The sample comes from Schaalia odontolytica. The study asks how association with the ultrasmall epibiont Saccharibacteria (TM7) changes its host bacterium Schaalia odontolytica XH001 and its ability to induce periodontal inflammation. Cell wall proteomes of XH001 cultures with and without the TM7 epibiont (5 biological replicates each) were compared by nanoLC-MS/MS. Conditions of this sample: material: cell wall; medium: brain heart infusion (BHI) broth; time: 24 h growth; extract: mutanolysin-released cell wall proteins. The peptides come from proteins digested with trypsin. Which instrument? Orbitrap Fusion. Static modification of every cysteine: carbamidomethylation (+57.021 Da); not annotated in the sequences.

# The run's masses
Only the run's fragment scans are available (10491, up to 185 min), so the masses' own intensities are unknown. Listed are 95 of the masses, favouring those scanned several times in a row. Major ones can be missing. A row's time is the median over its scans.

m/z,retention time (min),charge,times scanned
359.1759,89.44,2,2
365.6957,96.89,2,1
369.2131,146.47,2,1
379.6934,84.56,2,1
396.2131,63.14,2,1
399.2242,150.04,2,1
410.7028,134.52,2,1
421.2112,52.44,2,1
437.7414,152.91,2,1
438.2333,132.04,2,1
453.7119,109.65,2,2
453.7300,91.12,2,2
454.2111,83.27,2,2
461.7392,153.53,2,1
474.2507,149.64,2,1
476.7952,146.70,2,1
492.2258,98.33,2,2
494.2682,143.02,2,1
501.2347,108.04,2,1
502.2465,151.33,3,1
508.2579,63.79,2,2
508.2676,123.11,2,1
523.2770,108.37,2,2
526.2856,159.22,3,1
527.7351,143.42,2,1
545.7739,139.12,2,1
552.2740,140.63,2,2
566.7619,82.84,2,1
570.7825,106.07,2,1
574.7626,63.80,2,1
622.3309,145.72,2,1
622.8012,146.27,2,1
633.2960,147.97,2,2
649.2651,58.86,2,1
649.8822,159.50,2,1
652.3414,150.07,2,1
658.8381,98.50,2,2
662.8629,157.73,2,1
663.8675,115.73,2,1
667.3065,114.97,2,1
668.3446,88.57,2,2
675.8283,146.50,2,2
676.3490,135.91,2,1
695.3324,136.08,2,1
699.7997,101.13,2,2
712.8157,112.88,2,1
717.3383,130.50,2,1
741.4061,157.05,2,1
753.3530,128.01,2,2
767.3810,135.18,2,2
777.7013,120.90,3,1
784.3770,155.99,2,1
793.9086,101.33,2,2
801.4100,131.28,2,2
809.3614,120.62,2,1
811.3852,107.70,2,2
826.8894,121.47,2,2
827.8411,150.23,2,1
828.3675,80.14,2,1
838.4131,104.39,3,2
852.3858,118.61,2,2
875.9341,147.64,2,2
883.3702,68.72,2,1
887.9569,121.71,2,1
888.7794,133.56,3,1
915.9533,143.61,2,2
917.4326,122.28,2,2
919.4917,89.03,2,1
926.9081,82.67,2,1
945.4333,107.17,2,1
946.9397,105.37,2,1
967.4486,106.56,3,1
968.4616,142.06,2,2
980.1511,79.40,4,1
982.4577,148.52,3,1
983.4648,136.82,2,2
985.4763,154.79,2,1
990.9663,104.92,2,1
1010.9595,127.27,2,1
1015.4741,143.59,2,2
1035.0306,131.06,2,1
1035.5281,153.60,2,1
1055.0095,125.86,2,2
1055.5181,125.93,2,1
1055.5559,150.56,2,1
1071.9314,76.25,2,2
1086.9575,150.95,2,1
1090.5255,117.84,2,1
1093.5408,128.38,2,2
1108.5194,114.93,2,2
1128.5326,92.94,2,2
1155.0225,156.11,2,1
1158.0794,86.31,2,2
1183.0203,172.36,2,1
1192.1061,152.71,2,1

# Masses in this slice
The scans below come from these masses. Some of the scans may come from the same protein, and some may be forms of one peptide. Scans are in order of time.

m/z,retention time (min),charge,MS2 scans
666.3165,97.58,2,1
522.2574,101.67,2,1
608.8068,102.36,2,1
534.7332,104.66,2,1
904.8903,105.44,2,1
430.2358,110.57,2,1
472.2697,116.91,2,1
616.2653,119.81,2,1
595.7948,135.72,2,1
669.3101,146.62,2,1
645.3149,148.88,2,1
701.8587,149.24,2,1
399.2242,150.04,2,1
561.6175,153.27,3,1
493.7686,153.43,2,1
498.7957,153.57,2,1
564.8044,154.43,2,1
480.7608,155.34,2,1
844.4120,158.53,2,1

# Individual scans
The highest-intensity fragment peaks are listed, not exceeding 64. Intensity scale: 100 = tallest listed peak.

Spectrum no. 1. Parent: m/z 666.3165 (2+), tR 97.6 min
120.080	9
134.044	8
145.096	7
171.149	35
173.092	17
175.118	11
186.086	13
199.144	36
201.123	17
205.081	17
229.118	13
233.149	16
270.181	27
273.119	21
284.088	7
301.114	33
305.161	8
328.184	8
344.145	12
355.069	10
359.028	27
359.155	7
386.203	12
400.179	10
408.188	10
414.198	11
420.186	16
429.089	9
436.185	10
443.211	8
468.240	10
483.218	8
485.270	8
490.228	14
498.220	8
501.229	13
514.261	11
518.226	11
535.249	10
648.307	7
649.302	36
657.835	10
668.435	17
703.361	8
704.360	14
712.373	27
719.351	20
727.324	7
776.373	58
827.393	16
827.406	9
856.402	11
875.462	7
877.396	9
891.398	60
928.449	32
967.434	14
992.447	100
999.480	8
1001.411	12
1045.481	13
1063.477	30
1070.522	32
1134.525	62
Sequence: GQDIVVEDVATAD
Estimated confidence: more likely than not, 70%
Also possible: anything else (less likely, 30%)
From: Aspartate-semialdehyde dehydrogenase (asd, A0A0V8RYJ1), if the peptide is right
Fragment ions: 134.04 = y(1), 186.09 = b(2), 205.08 = y(2), 273.12 = a(3), 284.09 = b(3)-NH3, 301.11 = b(3), 359.16 = y(4)-H2O, 386.20 = a(4), 414.20 = b(4), 856.40 = b(8)

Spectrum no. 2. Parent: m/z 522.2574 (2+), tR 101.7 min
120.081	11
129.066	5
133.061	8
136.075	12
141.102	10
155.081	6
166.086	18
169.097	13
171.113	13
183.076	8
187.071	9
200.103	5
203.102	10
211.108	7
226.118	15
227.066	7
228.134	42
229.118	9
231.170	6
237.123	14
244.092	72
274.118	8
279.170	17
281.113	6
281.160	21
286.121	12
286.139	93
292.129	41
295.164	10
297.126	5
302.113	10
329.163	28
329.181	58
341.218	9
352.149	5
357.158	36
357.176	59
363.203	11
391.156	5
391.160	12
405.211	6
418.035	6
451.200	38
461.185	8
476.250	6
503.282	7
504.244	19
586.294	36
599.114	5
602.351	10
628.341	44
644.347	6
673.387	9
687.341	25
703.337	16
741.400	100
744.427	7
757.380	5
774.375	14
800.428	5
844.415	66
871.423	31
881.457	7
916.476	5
Sequence: AGDITPDQAR
Estimated confidence: about even, 50%
Also possible: anything else (about even, 50%)
From: Aspartate-semialdehyde dehydrogenase (asd, A0A0V8RYJ1), if the peptide is right
Fragment ions: 129.07 = b(2), 244.09 = b(3), 329.18 = a(4), 357.18 = b(4), 586.29 = y(5), 687.34 = y(6), 800.43 = y(7)

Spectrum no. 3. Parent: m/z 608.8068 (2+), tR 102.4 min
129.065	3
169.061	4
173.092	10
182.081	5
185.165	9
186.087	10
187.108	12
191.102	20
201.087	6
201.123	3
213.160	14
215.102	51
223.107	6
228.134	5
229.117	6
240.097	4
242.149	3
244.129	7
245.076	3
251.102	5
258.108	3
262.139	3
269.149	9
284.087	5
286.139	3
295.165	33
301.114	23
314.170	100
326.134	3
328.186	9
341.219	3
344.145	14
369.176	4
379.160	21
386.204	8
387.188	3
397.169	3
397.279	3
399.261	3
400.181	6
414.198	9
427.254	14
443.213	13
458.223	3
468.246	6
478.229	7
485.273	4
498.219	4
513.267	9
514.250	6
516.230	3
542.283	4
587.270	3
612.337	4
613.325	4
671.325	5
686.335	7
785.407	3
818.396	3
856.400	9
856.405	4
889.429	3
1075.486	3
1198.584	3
Sequence: GQDIVVEDVATA
Estimated confidence: almost certain, 99%
From: Aspartate-semialdehyde dehydrogenase (asd, A0A0V8RYJ1)
Fragment ions: 169.06 = b(2)-NH3, 173.09 = y(2)-H2O, 186.09 = b(2), 191.10 = y(2), 244.13 = y(3)-H2O, 262.14 = y(3), 284.09 = b(3)-NH3, 286.14 = internal DVA, 301.11 = b(3), 326.13 = internal VED-H2O, 328.19 = internal DIV, 344.15 = internal VED, 386.20 = a(4), 387.19 = internal DVAT, 397.17 = b(4)-NH3, 414.20 = b(4), 427.25 = internal DIVV, 443.21 = internal VVED, 458.22 = y(5)-H2O, 485.27 = a(5), 513.27 = b(5), 587.27 = y(6)-H2O, 612.34 = b(6), 686.34 = y(7)-H2O, 785.41 = y(8)-H2O, 856.41 = b(8)

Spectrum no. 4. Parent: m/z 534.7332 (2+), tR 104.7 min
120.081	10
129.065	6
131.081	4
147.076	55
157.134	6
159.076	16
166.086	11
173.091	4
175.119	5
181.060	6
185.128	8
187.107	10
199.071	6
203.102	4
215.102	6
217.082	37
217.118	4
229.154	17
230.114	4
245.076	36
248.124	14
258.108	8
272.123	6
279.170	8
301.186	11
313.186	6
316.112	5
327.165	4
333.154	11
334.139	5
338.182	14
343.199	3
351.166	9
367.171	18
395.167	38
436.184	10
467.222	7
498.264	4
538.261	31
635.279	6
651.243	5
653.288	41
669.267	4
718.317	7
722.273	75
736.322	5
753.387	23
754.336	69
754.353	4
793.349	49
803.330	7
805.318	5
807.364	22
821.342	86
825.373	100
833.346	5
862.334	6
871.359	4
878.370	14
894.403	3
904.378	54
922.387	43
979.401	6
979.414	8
Sequence: ADAHPDDVTGA
Estimated confidence: almost certain, 99%
From: Methionine--tRNA ligase (metG, A0A2I1I1C3)
Fragment ions: 129.07 = y(2)-H2O, 147.08 = y(2), 159.08 = a(2), 187.11 = internal DV-CO, 215.10 = internal DV, 230.11 = a(3), 248.12 = y(3), 258.11 = b(3), 367.17 = a(4), 395.17 = b(4), 722.27 = b(7), 793.35 = y(8)-H2O, 803.33 = b(8)-H2O, 821.34 = b(8), 904.38 = b(9)-H2O, 922.39 = b(9), 979.41 = b(10)

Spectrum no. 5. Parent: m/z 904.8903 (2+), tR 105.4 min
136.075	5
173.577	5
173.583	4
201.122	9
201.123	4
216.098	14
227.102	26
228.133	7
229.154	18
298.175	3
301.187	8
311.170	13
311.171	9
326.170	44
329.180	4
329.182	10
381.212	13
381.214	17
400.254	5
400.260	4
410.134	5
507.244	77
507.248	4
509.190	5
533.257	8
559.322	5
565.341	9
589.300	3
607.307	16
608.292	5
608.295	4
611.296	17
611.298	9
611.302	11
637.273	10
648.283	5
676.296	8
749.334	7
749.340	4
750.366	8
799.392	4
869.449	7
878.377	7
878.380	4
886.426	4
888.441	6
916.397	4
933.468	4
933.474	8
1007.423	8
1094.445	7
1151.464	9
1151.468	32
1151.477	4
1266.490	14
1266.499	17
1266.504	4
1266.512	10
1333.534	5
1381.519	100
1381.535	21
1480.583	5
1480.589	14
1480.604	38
Sequence: AGSIVDDGSEETDEEQK
Estimated confidence: almost certain, 99%
From: Aspartate-semialdehyde dehydrogenase (asd, A0A0V8RYJ1)
Fragment ions: 216.10 = b(3), 301.19 = a(4), 311.17 = b(4)-H2O, 329.18 = b(4), 533.26 = y(4), 648.28 = y(5), 749.33 = y(6), 878.38 = y(7), 1007.42 = y(8), 1094.45 = y(9), 1151.47 = y(10), 1266.50 = y(11), 1381.52 = y(12), 1480.59 = y(13)

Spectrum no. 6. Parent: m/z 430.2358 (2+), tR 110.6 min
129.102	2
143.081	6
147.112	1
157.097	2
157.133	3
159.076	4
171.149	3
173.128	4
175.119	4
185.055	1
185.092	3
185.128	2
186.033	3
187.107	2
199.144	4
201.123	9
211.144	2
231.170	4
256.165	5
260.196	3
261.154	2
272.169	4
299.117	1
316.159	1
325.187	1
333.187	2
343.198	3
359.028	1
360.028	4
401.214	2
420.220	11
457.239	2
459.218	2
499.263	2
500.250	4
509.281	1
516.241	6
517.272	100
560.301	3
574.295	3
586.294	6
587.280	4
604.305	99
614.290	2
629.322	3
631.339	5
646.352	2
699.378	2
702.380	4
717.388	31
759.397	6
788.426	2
Sequence: AAISPSTGR
Estimated confidence: almost certain, 99%
From: Methionine--tRNA ligase (metG, A0A2I1I1C3)
Fragment ions: 143.08 = b(2), 157.10 = internal SP-CO, 157.13 = internal AI-CO, 159.08 = internal TG, 173.13 = internal IS-CO, 175.12 = y(1), 185.09 = internal SP, 185.13 = internal AI, 201.12 = internal IS, 256.17 = b(3), 316.16 = y(3)-NH3, 325.19 = b(4)-H2O, 333.19 = y(3), 343.20 = b(4), 420.22 = y(4), 499.26 = y(5)-H2O, 500.25 = y(5)-NH3, 517.27 = y(5), 586.29 = y(6)-H2O, 587.28 = y(6)-NH3, 604.31 = y(6), 699.38 = y(7)-H2O, 717.39 = y(7), 788.43 = y(8)

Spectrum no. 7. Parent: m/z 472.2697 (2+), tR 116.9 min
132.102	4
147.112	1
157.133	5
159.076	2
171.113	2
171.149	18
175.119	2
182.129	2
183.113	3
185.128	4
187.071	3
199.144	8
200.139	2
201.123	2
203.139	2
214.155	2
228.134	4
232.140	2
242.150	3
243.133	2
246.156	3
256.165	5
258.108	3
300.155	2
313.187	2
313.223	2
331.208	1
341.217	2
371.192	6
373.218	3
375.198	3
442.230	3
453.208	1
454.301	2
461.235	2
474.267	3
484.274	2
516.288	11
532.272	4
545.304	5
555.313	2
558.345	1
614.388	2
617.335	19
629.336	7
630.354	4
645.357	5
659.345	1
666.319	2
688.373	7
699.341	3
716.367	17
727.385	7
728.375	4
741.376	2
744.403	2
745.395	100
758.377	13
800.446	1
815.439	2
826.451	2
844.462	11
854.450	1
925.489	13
Sequence: VVGATGQVGR
Estimated confidence: almost certain, 99%
From: Aspartate-semialdehyde dehydrogenase (asd, A0A0V8RYJ1)
Fragment ions: 159.08 = internal TG, 171.15 = a(2), 175.12 = y(1), 199.14 = b(2), 200.14 = internal QV-CO, 228.13 = internal QV, 232.14 = y(2), 256.17 = b(3), 331.21 = y(3), 516.29 = y(5), 617.34 = y(6), 688.37 = y(7), 727.39 = y(8)-H2O, 728.38 = y(8)-NH3, 745.40 = y(8), 826.45 = y(9)-H2O, 844.46 = y(9)

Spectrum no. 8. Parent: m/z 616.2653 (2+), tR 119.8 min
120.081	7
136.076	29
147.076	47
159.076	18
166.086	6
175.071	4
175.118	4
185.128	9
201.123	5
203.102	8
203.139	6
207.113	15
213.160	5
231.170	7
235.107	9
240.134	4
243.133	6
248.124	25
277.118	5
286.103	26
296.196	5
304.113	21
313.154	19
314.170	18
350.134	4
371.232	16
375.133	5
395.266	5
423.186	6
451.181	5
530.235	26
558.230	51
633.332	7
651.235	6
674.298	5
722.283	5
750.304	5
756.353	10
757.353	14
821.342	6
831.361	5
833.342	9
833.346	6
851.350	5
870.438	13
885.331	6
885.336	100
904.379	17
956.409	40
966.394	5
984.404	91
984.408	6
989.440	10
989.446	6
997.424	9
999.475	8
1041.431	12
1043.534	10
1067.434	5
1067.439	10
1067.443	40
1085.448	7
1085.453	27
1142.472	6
Against scan 4, this peptide measures about 163.06 Da heavier. Recurring here: scan 4's y(2) and y(3). Shifted by that mass: scan 4's b(4) to 558.23 (b(5) here), b(7) to 885.34 (b(8) here), b(8) to 984.40 (b(9) here), b(9) to 1085.45 (b(10) here), b(10) to 1142.47 (b(11) here).
Sequence: YADAHPDDVTGA
Estimated confidence: highly likely, 90%
From: Methionine--tRNA ligase (metG, A0A2I1I1C3)
Fragment ions: 136.08 = imm Y, 147.08 = y(2), 159.08 = internal TG, 201.12 = internal VT, 207.11 = a(2), 235.11 = b(2), 248.12 = y(3), 350.13 = b(3), 530.24 = a(5), 558.23 = b(5), 674.30 = y(7), 885.34 = b(8), 956.41 = a(9), 966.39 = b(9)-H2O, 984.40 = b(9), 997.42 = y(10), 1067.44 = b(10)-H2O, 1085.45 = b(10), 1142.47 = b(11)

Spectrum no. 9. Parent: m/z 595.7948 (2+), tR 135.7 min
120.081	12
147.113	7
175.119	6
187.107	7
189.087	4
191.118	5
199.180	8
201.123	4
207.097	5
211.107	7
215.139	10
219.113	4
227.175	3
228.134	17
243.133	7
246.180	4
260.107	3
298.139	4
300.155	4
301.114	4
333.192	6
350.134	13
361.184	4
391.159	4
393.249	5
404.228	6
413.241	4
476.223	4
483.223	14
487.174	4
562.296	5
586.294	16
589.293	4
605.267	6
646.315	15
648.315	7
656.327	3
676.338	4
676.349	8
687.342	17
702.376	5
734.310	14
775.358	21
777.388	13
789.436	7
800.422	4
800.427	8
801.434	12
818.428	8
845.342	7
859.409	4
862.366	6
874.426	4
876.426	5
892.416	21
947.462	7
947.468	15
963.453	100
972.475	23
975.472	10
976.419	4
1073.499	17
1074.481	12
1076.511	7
Sequence: FAGDITPDQAR
Estimated confidence: almost certain, 99%
From: Aspartate-semialdehyde dehydrogenase (asd, A0A0V8RYJ1)
Fragment ions: 120.08 = imm F, 175.12 = y(1), 191.12 = a(2), 219.11 = b(2), 391.16 = b(4), 586.29 = y(5), 687.34 = y(6), 800.43 = y(7), 972.48 = y(9)

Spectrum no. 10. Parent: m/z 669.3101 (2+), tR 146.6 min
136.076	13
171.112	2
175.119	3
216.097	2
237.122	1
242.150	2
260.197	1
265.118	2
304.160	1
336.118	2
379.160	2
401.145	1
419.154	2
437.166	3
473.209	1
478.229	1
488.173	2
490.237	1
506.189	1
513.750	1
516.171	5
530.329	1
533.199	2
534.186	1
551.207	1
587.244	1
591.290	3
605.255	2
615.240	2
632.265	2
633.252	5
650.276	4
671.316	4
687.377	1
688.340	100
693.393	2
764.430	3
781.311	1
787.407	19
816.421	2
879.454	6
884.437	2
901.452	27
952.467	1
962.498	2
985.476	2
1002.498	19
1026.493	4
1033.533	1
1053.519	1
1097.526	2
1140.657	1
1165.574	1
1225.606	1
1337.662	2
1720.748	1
Sequence: GDYTNVPTWER
Estimated confidence: almost certain, 99%
From: Methionine--tRNA ligase (metG, A0A2I1I1C3)
Fragment ions: 136.08 = imm Y, 175.12 = y(1), 216.10 = internal TN, 237.12 = internal YT-CO, 265.12 = internal YT, 304.16 = y(2), 336.12 = b(3), 379.16 = internal YTN, 419.15 = b(4)-H2O, 437.17 = b(4), 473.21 = y(3)-NH3, 478.23 = internal YTNV, 490.24 = y(3), 533.20 = b(5)-H2O, 534.19 = b(5)-NH3, 551.21 = b(5), 591.29 = y(4), 632.27 = b(6)-H2O, 633.25 = b(6)-NH3, 650.28 = b(6), 671.32 = y(5)-NH3, 688.34 = y(5), 787.41 = y(6), 901.45 = y(7), 985.48 = y(8)-NH3, 1002.50 = y(8)

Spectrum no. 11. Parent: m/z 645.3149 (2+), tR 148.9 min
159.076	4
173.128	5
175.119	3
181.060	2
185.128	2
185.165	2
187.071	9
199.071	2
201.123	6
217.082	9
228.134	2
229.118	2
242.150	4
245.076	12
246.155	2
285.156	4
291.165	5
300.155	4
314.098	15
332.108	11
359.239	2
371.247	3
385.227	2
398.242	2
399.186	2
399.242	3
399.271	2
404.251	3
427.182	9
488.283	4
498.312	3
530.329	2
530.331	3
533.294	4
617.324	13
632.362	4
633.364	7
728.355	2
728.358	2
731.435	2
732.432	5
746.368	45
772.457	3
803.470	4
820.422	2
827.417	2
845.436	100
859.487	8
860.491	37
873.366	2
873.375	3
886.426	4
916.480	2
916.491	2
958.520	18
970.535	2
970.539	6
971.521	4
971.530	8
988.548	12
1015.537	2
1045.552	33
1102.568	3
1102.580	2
Sequence: DESIVEEELAR
Estimated confidence: almost certain, 99%
From: Methionine--tRNA ligase (metG, A0A2I1I1C3)
Fragment ions: 173.13 = internal SI-CO, 175.12 = y(1), 185.13 = internal LA, 201.12 = internal SI, 217.08 = a(2), 229.12 = internal VE, 245.08 = b(2), 246.16 = y(2), 314.10 = b(3)-H2O, 332.11 = b(3), 359.24 = y(3), 427.18 = b(4)-H2O, 488.28 = y(4), 617.32 = y(5), 728.36 = y(6)-H2O, 746.37 = y(6), 827.42 = y(7)-H2O, 845.44 = y(7), 958.52 = y(8), 1045.55 = y(9)

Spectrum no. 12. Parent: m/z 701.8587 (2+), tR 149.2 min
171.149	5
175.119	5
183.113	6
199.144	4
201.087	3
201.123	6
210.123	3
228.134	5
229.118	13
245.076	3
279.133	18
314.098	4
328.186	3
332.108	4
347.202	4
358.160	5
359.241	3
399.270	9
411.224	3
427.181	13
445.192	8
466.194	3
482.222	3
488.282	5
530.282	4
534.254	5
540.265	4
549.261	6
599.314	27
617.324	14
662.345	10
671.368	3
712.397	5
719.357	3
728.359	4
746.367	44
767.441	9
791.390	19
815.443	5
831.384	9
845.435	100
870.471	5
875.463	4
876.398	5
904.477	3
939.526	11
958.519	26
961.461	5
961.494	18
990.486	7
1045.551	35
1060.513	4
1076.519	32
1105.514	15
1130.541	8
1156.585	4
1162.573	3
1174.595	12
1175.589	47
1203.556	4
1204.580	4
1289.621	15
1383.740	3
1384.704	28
Against scan 11, this peptide measures about 113.09 Da heavier. Recurring here: scan 11's y(1), y(3), y(4), y(5), y(6), y(7), y(8) and y(9). Moved by the same mass: that scan's b(2) to 358.16 (b(3) here), b(3) to 445.19 (b(4) here).
Sequence: LDESIVEEELAR
Estimated confidence: almost certain, 99%
From: Methionine--tRNA ligase (metG, A0A2I1I1C3)
Fragment ions: 175.12 = y(1), 201.12 = a(2), 229.12 = b(2), 245.08 = internal DE, 314.10 = internal DES-H2O, 332.11 = internal DES, 358.16 = b(3), 359.24 = y(3), 427.18 = b(4)-H2O, 445.19 = b(4), 488.28 = y(4), 540.27 = b(5)-H2O, 599.31 = y(5)-H2O, 617.32 = y(5), 728.36 = y(6)-H2O, 746.37 = y(6), 845.44 = y(7), 958.52 = y(8), 1045.55 = y(9), 1156.59 = y(10)-H2O, 1174.60 = y(10), 1289.62 = y(11)

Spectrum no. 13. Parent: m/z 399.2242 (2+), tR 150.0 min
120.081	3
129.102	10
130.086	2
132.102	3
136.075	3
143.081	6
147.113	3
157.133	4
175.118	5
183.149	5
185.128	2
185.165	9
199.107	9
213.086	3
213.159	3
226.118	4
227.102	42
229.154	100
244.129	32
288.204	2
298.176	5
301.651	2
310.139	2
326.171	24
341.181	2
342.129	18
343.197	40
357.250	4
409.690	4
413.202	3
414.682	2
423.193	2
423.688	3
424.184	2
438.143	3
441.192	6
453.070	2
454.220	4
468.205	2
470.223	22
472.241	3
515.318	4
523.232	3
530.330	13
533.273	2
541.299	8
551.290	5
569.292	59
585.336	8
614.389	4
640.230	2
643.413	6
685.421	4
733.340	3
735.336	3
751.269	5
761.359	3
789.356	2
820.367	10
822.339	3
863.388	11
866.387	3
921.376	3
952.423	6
Sequence: KDPEVPL
Estimated confidence: highly likely, 95%
From: Aspartate-semialdehyde dehydrogenase (asd, A0A0V8RYJ1)
Fragment ions: 132.10 = y(1), 213.09 = internal DP, 226.12 = b(2)-H2O, 227.10 = b(2)-NH3, 229.15 = y(2), 244.13 = b(2), 326.17 = internal PEV, 341.18 = b(3), 342.13 = internal DPE, 470.22 = b(4), 541.30 = a(5), 569.29 = b(5)

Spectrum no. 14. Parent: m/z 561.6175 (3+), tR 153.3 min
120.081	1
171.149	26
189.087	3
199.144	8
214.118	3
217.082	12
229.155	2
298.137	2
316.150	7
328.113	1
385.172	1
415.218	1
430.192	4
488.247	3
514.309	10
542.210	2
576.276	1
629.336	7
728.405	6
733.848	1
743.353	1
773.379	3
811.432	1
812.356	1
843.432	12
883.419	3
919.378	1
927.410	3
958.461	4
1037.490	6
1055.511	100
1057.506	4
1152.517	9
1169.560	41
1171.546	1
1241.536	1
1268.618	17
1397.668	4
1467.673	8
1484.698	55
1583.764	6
Sequence: VVSEVNPDDVDNRPK
Estimated confidence: almost certain, 99%
From: Aspartate-semialdehyde dehydrogenase (asd, A0A0V8RYJ1)
Fragment ions: 171.15 = a(2), 189.09 = internal SE-CO, 199.14 = b(2), 214.12 = internal VN, 217.08 = internal SE, 298.14 = internal VSE-H2O, 316.15 = internal VSE, 328.11 = internal PDD, 415.22 = b(4), 430.19 = internal SEVN, 514.31 = y(4), 542.21 = internal PDDVD, 576.28 = y(10)-H2O++, 629.34 = y(5), 728.41 = y(6), 733.85 = y(13)-H2O++, 843.43 = y(7), 958.46 = y(8), 1055.51 = y(9), 1169.56 = y(10), 1268.62 = y(11), 1397.67 = y(12), 1467.67 = y(13)-NH3, 1484.70 = y(13), 1583.76 = y(14)

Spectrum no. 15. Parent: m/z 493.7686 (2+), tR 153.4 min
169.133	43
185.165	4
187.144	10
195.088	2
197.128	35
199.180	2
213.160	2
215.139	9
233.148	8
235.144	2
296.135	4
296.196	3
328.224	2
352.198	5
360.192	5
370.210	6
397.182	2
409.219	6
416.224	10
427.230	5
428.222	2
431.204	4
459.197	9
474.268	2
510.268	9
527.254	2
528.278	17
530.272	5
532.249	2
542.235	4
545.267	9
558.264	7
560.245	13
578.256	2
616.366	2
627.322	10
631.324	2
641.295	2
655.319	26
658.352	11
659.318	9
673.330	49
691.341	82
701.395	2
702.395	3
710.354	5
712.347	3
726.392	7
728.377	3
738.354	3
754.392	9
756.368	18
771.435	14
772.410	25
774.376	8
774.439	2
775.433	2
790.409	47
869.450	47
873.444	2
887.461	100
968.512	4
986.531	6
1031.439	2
Sequence: VPVYTGHTL
Estimated confidence: almost certain, 99%
From: Aspartate-semialdehyde dehydrogenase (asd, A0A0V8RYJ1)
Fragment ions: 169.13 = a(2), 195.09 = internal GH, 197.13 = b(2), 215.14 = y(2)-H2O, 233.15 = y(2), 296.14 = internal TGH, 296.20 = b(3), 352.20 = y(3)-H2O, 360.19 = internal PVY, 370.21 = y(3), 397.18 = internal TGHT, 409.22 = y(4)-H2O, 427.23 = y(4), 428.22 = b(8)++, 459.20 = internal YTGH, 510.27 = y(5)-H2O, 528.28 = y(5), 655.32 = internal PVYTGH, 673.33 = y(6)-H2O, 691.34 = y(6), 726.39 = a(7), 754.39 = b(7), 790.41 = y(7), 869.45 = y(8)-H2O, 887.46 = y(8), 986.53 = prec

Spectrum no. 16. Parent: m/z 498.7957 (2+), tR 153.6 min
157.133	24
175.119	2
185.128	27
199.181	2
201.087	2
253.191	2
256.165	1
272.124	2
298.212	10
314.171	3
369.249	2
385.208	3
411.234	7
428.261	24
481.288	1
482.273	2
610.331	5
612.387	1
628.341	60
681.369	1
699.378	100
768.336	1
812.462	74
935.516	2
Sequence: ALLAEAPGVR
Estimated confidence: almost certain, 99%
From: Aspartate-semialdehyde dehydrogenase (asd, A0A0V8RYJ1)
Fragment ions: 157.13 = a(2), 175.12 = y(1), 185.13 = b(2), 201.09 = internal AE, 272.12 = internal AEA, 298.21 = b(3), 314.17 = internal LAE, 369.25 = b(4), 385.21 = internal LAEA, 411.23 = y(4)-NH3, 428.26 = y(4), 482.27 = y(5)-NH3, 610.33 = y(6)-H2O, 628.34 = y(6), 681.37 = y(7)-H2O, 699.38 = y(7), 812.46 = y(8)

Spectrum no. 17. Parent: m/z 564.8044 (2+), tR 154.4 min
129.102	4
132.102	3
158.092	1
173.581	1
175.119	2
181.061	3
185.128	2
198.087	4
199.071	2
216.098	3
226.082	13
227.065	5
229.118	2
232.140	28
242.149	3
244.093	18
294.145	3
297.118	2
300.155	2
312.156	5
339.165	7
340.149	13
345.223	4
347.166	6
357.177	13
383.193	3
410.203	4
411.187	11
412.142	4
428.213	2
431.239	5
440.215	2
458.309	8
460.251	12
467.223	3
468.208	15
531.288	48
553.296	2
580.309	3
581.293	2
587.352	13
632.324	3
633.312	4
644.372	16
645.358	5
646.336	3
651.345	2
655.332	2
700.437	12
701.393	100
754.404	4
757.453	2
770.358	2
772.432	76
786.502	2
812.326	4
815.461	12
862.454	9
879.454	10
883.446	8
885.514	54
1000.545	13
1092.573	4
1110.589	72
Sequence: QDLAGLALDGR
Estimated confidence: almost certain, 99%
From: Aspartate-semialdehyde dehydrogenase (asd, A0A0V8RYJ1)
Fragment ions: 158.09 = y(1)-NH3, 175.12 = y(1), 185.13 = internal LA, 216.10 = a(2), 226.08 = b(2)-H2O, 227.07 = b(2)-NH3, 229.12 = internal DL, 232.14 = y(2), 242.15 = internal LAG, 244.09 = b(2), 300.16 = internal DLA, 339.17 = b(3)-H2O, 340.15 = b(3)-NH3, 347.17 = y(3), 357.18 = b(3), 410.20 = b(4)-H2O, 411.19 = b(4)-NH3, 428.21 = b(4), 460.25 = y(4), 467.22 = b(5)-H2O, 468.21 = b(5)-NH3, 531.29 = y(5), 580.31 = b(6)-H2O, 581.29 = b(6)-NH3, 644.37 = y(6), 651.35 = b(7)-H2O, 701.39 = y(7), 772.43 = y(8), 879.45 = b(9)-H2O, 885.51 = y(9), 1000.55 = y(10)

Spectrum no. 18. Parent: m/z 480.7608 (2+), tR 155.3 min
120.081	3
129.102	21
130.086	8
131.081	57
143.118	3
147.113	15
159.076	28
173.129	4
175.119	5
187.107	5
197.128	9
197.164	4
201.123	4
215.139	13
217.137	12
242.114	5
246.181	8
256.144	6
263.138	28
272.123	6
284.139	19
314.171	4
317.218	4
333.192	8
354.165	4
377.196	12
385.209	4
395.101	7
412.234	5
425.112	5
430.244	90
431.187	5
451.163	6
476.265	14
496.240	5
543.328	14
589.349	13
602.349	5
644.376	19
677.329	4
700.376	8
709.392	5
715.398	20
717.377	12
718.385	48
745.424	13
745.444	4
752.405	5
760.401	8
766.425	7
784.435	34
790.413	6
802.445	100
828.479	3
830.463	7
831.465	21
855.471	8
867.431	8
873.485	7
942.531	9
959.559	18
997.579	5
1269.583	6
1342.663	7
Sequence: SAGTTLPWK
Estimated confidence: almost certain, 99%
From: Aspartate-semialdehyde dehydrogenase (asd, A0A0V8RYJ1)
Fragment ions: 129.10 = y(1)-H2O, 130.09 = y(1)-NH3, 131.08 = a(2), 147.11 = y(1), 159.08 = b(2), 197.13 = internal TL-H2O, 215.14 = internal TL, 256.14 = internal PW-CO, 284.14 = internal PW, 333.19 = y(2), 412.23 = y(3)-H2O, 430.24 = y(3), 543.33 = y(4), 644.38 = y(5), 745.42 = y(6), 784.44 = y(7)-H2O, 802.45 = y(7), 855.47 = y(8)-H2O, 873.49 = y(8)

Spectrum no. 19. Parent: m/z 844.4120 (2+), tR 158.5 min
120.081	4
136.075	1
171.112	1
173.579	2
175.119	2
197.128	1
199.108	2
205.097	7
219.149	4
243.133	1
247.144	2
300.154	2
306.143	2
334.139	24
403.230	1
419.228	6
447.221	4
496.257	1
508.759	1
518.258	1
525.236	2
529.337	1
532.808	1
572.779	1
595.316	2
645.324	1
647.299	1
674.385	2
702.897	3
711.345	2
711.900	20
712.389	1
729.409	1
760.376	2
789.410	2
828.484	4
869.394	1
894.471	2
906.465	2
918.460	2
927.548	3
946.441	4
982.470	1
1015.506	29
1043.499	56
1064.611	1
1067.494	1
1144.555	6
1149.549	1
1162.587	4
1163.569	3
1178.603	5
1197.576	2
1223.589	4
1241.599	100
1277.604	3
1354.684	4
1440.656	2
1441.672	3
Sequence: FGEIPTPGELEDIDR
Estimated confidence: almost certain, 99%
From: Methionine--tRNA ligase (metG, A0A2I1I1C3)
Fragment ions: 120.08 = imm F, 171.11 = internal PT-CO, 175.12 = y(1), 199.11 = internal PT, 205.10 = b(2), 243.13 = internal EI, 300.15 = internal GEI, 306.14 = a(3), 334.14 = b(3), 403.23 = y(3), 419.23 = a(4), 447.22 = b(4), 518.26 = y(4), 572.78 = y(10)++, 645.32 = b(6), 647.30 = y(5), 760.38 = y(6), 946.44 = y(8), 1043.50 = y(9), 1144.56 = y(10), 1223.59 = y(11)-H2O, 1241.60 = y(11), 1354.68 = y(12)

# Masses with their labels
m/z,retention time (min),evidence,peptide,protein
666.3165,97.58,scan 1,GQDIVVEDVATAD (uncertain),"asd, if the peptide is right"
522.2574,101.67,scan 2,AGDITPDQAR (only a guess),"asd, if the peptide is right"
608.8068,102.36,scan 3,GQDIVVEDVATA,asd
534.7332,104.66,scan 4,ADAHPDDVTGA,metG
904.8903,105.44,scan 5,AGSIVDDGSEETDEEQK,asd
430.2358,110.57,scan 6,AAISPSTGR,metG
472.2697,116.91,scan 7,VVGATGQVGR,asd
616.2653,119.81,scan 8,YADAHPDDVTGA,metG
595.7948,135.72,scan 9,FAGDITPDQAR,asd
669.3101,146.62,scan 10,GDYTNVPTWER,metG
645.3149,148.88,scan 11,DESIVEEELAR,metG
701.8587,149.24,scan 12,LDESIVEEELAR,metG
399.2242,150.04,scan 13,KDPEVPL,asd
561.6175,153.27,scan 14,VVSEVNPDDVDNRPK,asd
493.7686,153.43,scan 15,VPVYTGHTL,asd
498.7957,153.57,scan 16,ALLAEAPGVR,asd
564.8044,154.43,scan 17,QDLAGLALDGR,asd
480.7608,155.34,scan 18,SAGTTLPWK,asd
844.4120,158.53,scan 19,FGEIPTPGELEDIDR,metG

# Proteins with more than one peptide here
- Scans 3, 5, 7, 9, 13, 14, 15, 16, 17 and 18: 10 peptides of Aspartate-semialdehyde dehydrogenase (asd, A0A0V8RYJ1). These scans cover residues 8-17, 41-61, 101-122, 181-191, 213-229, 252-260 and 266-286 of its 348 residues. Scans 1 and 2 may belong here too.
- Scans 4, 6, 8, 10, 11, 12 and 19: 7 peptides of Methionine--tRNA ligase (metG, A0A2I1I1C3). These scans cover residues 124-132, 419-433, 561-571 and 590-613 of its 613 residues.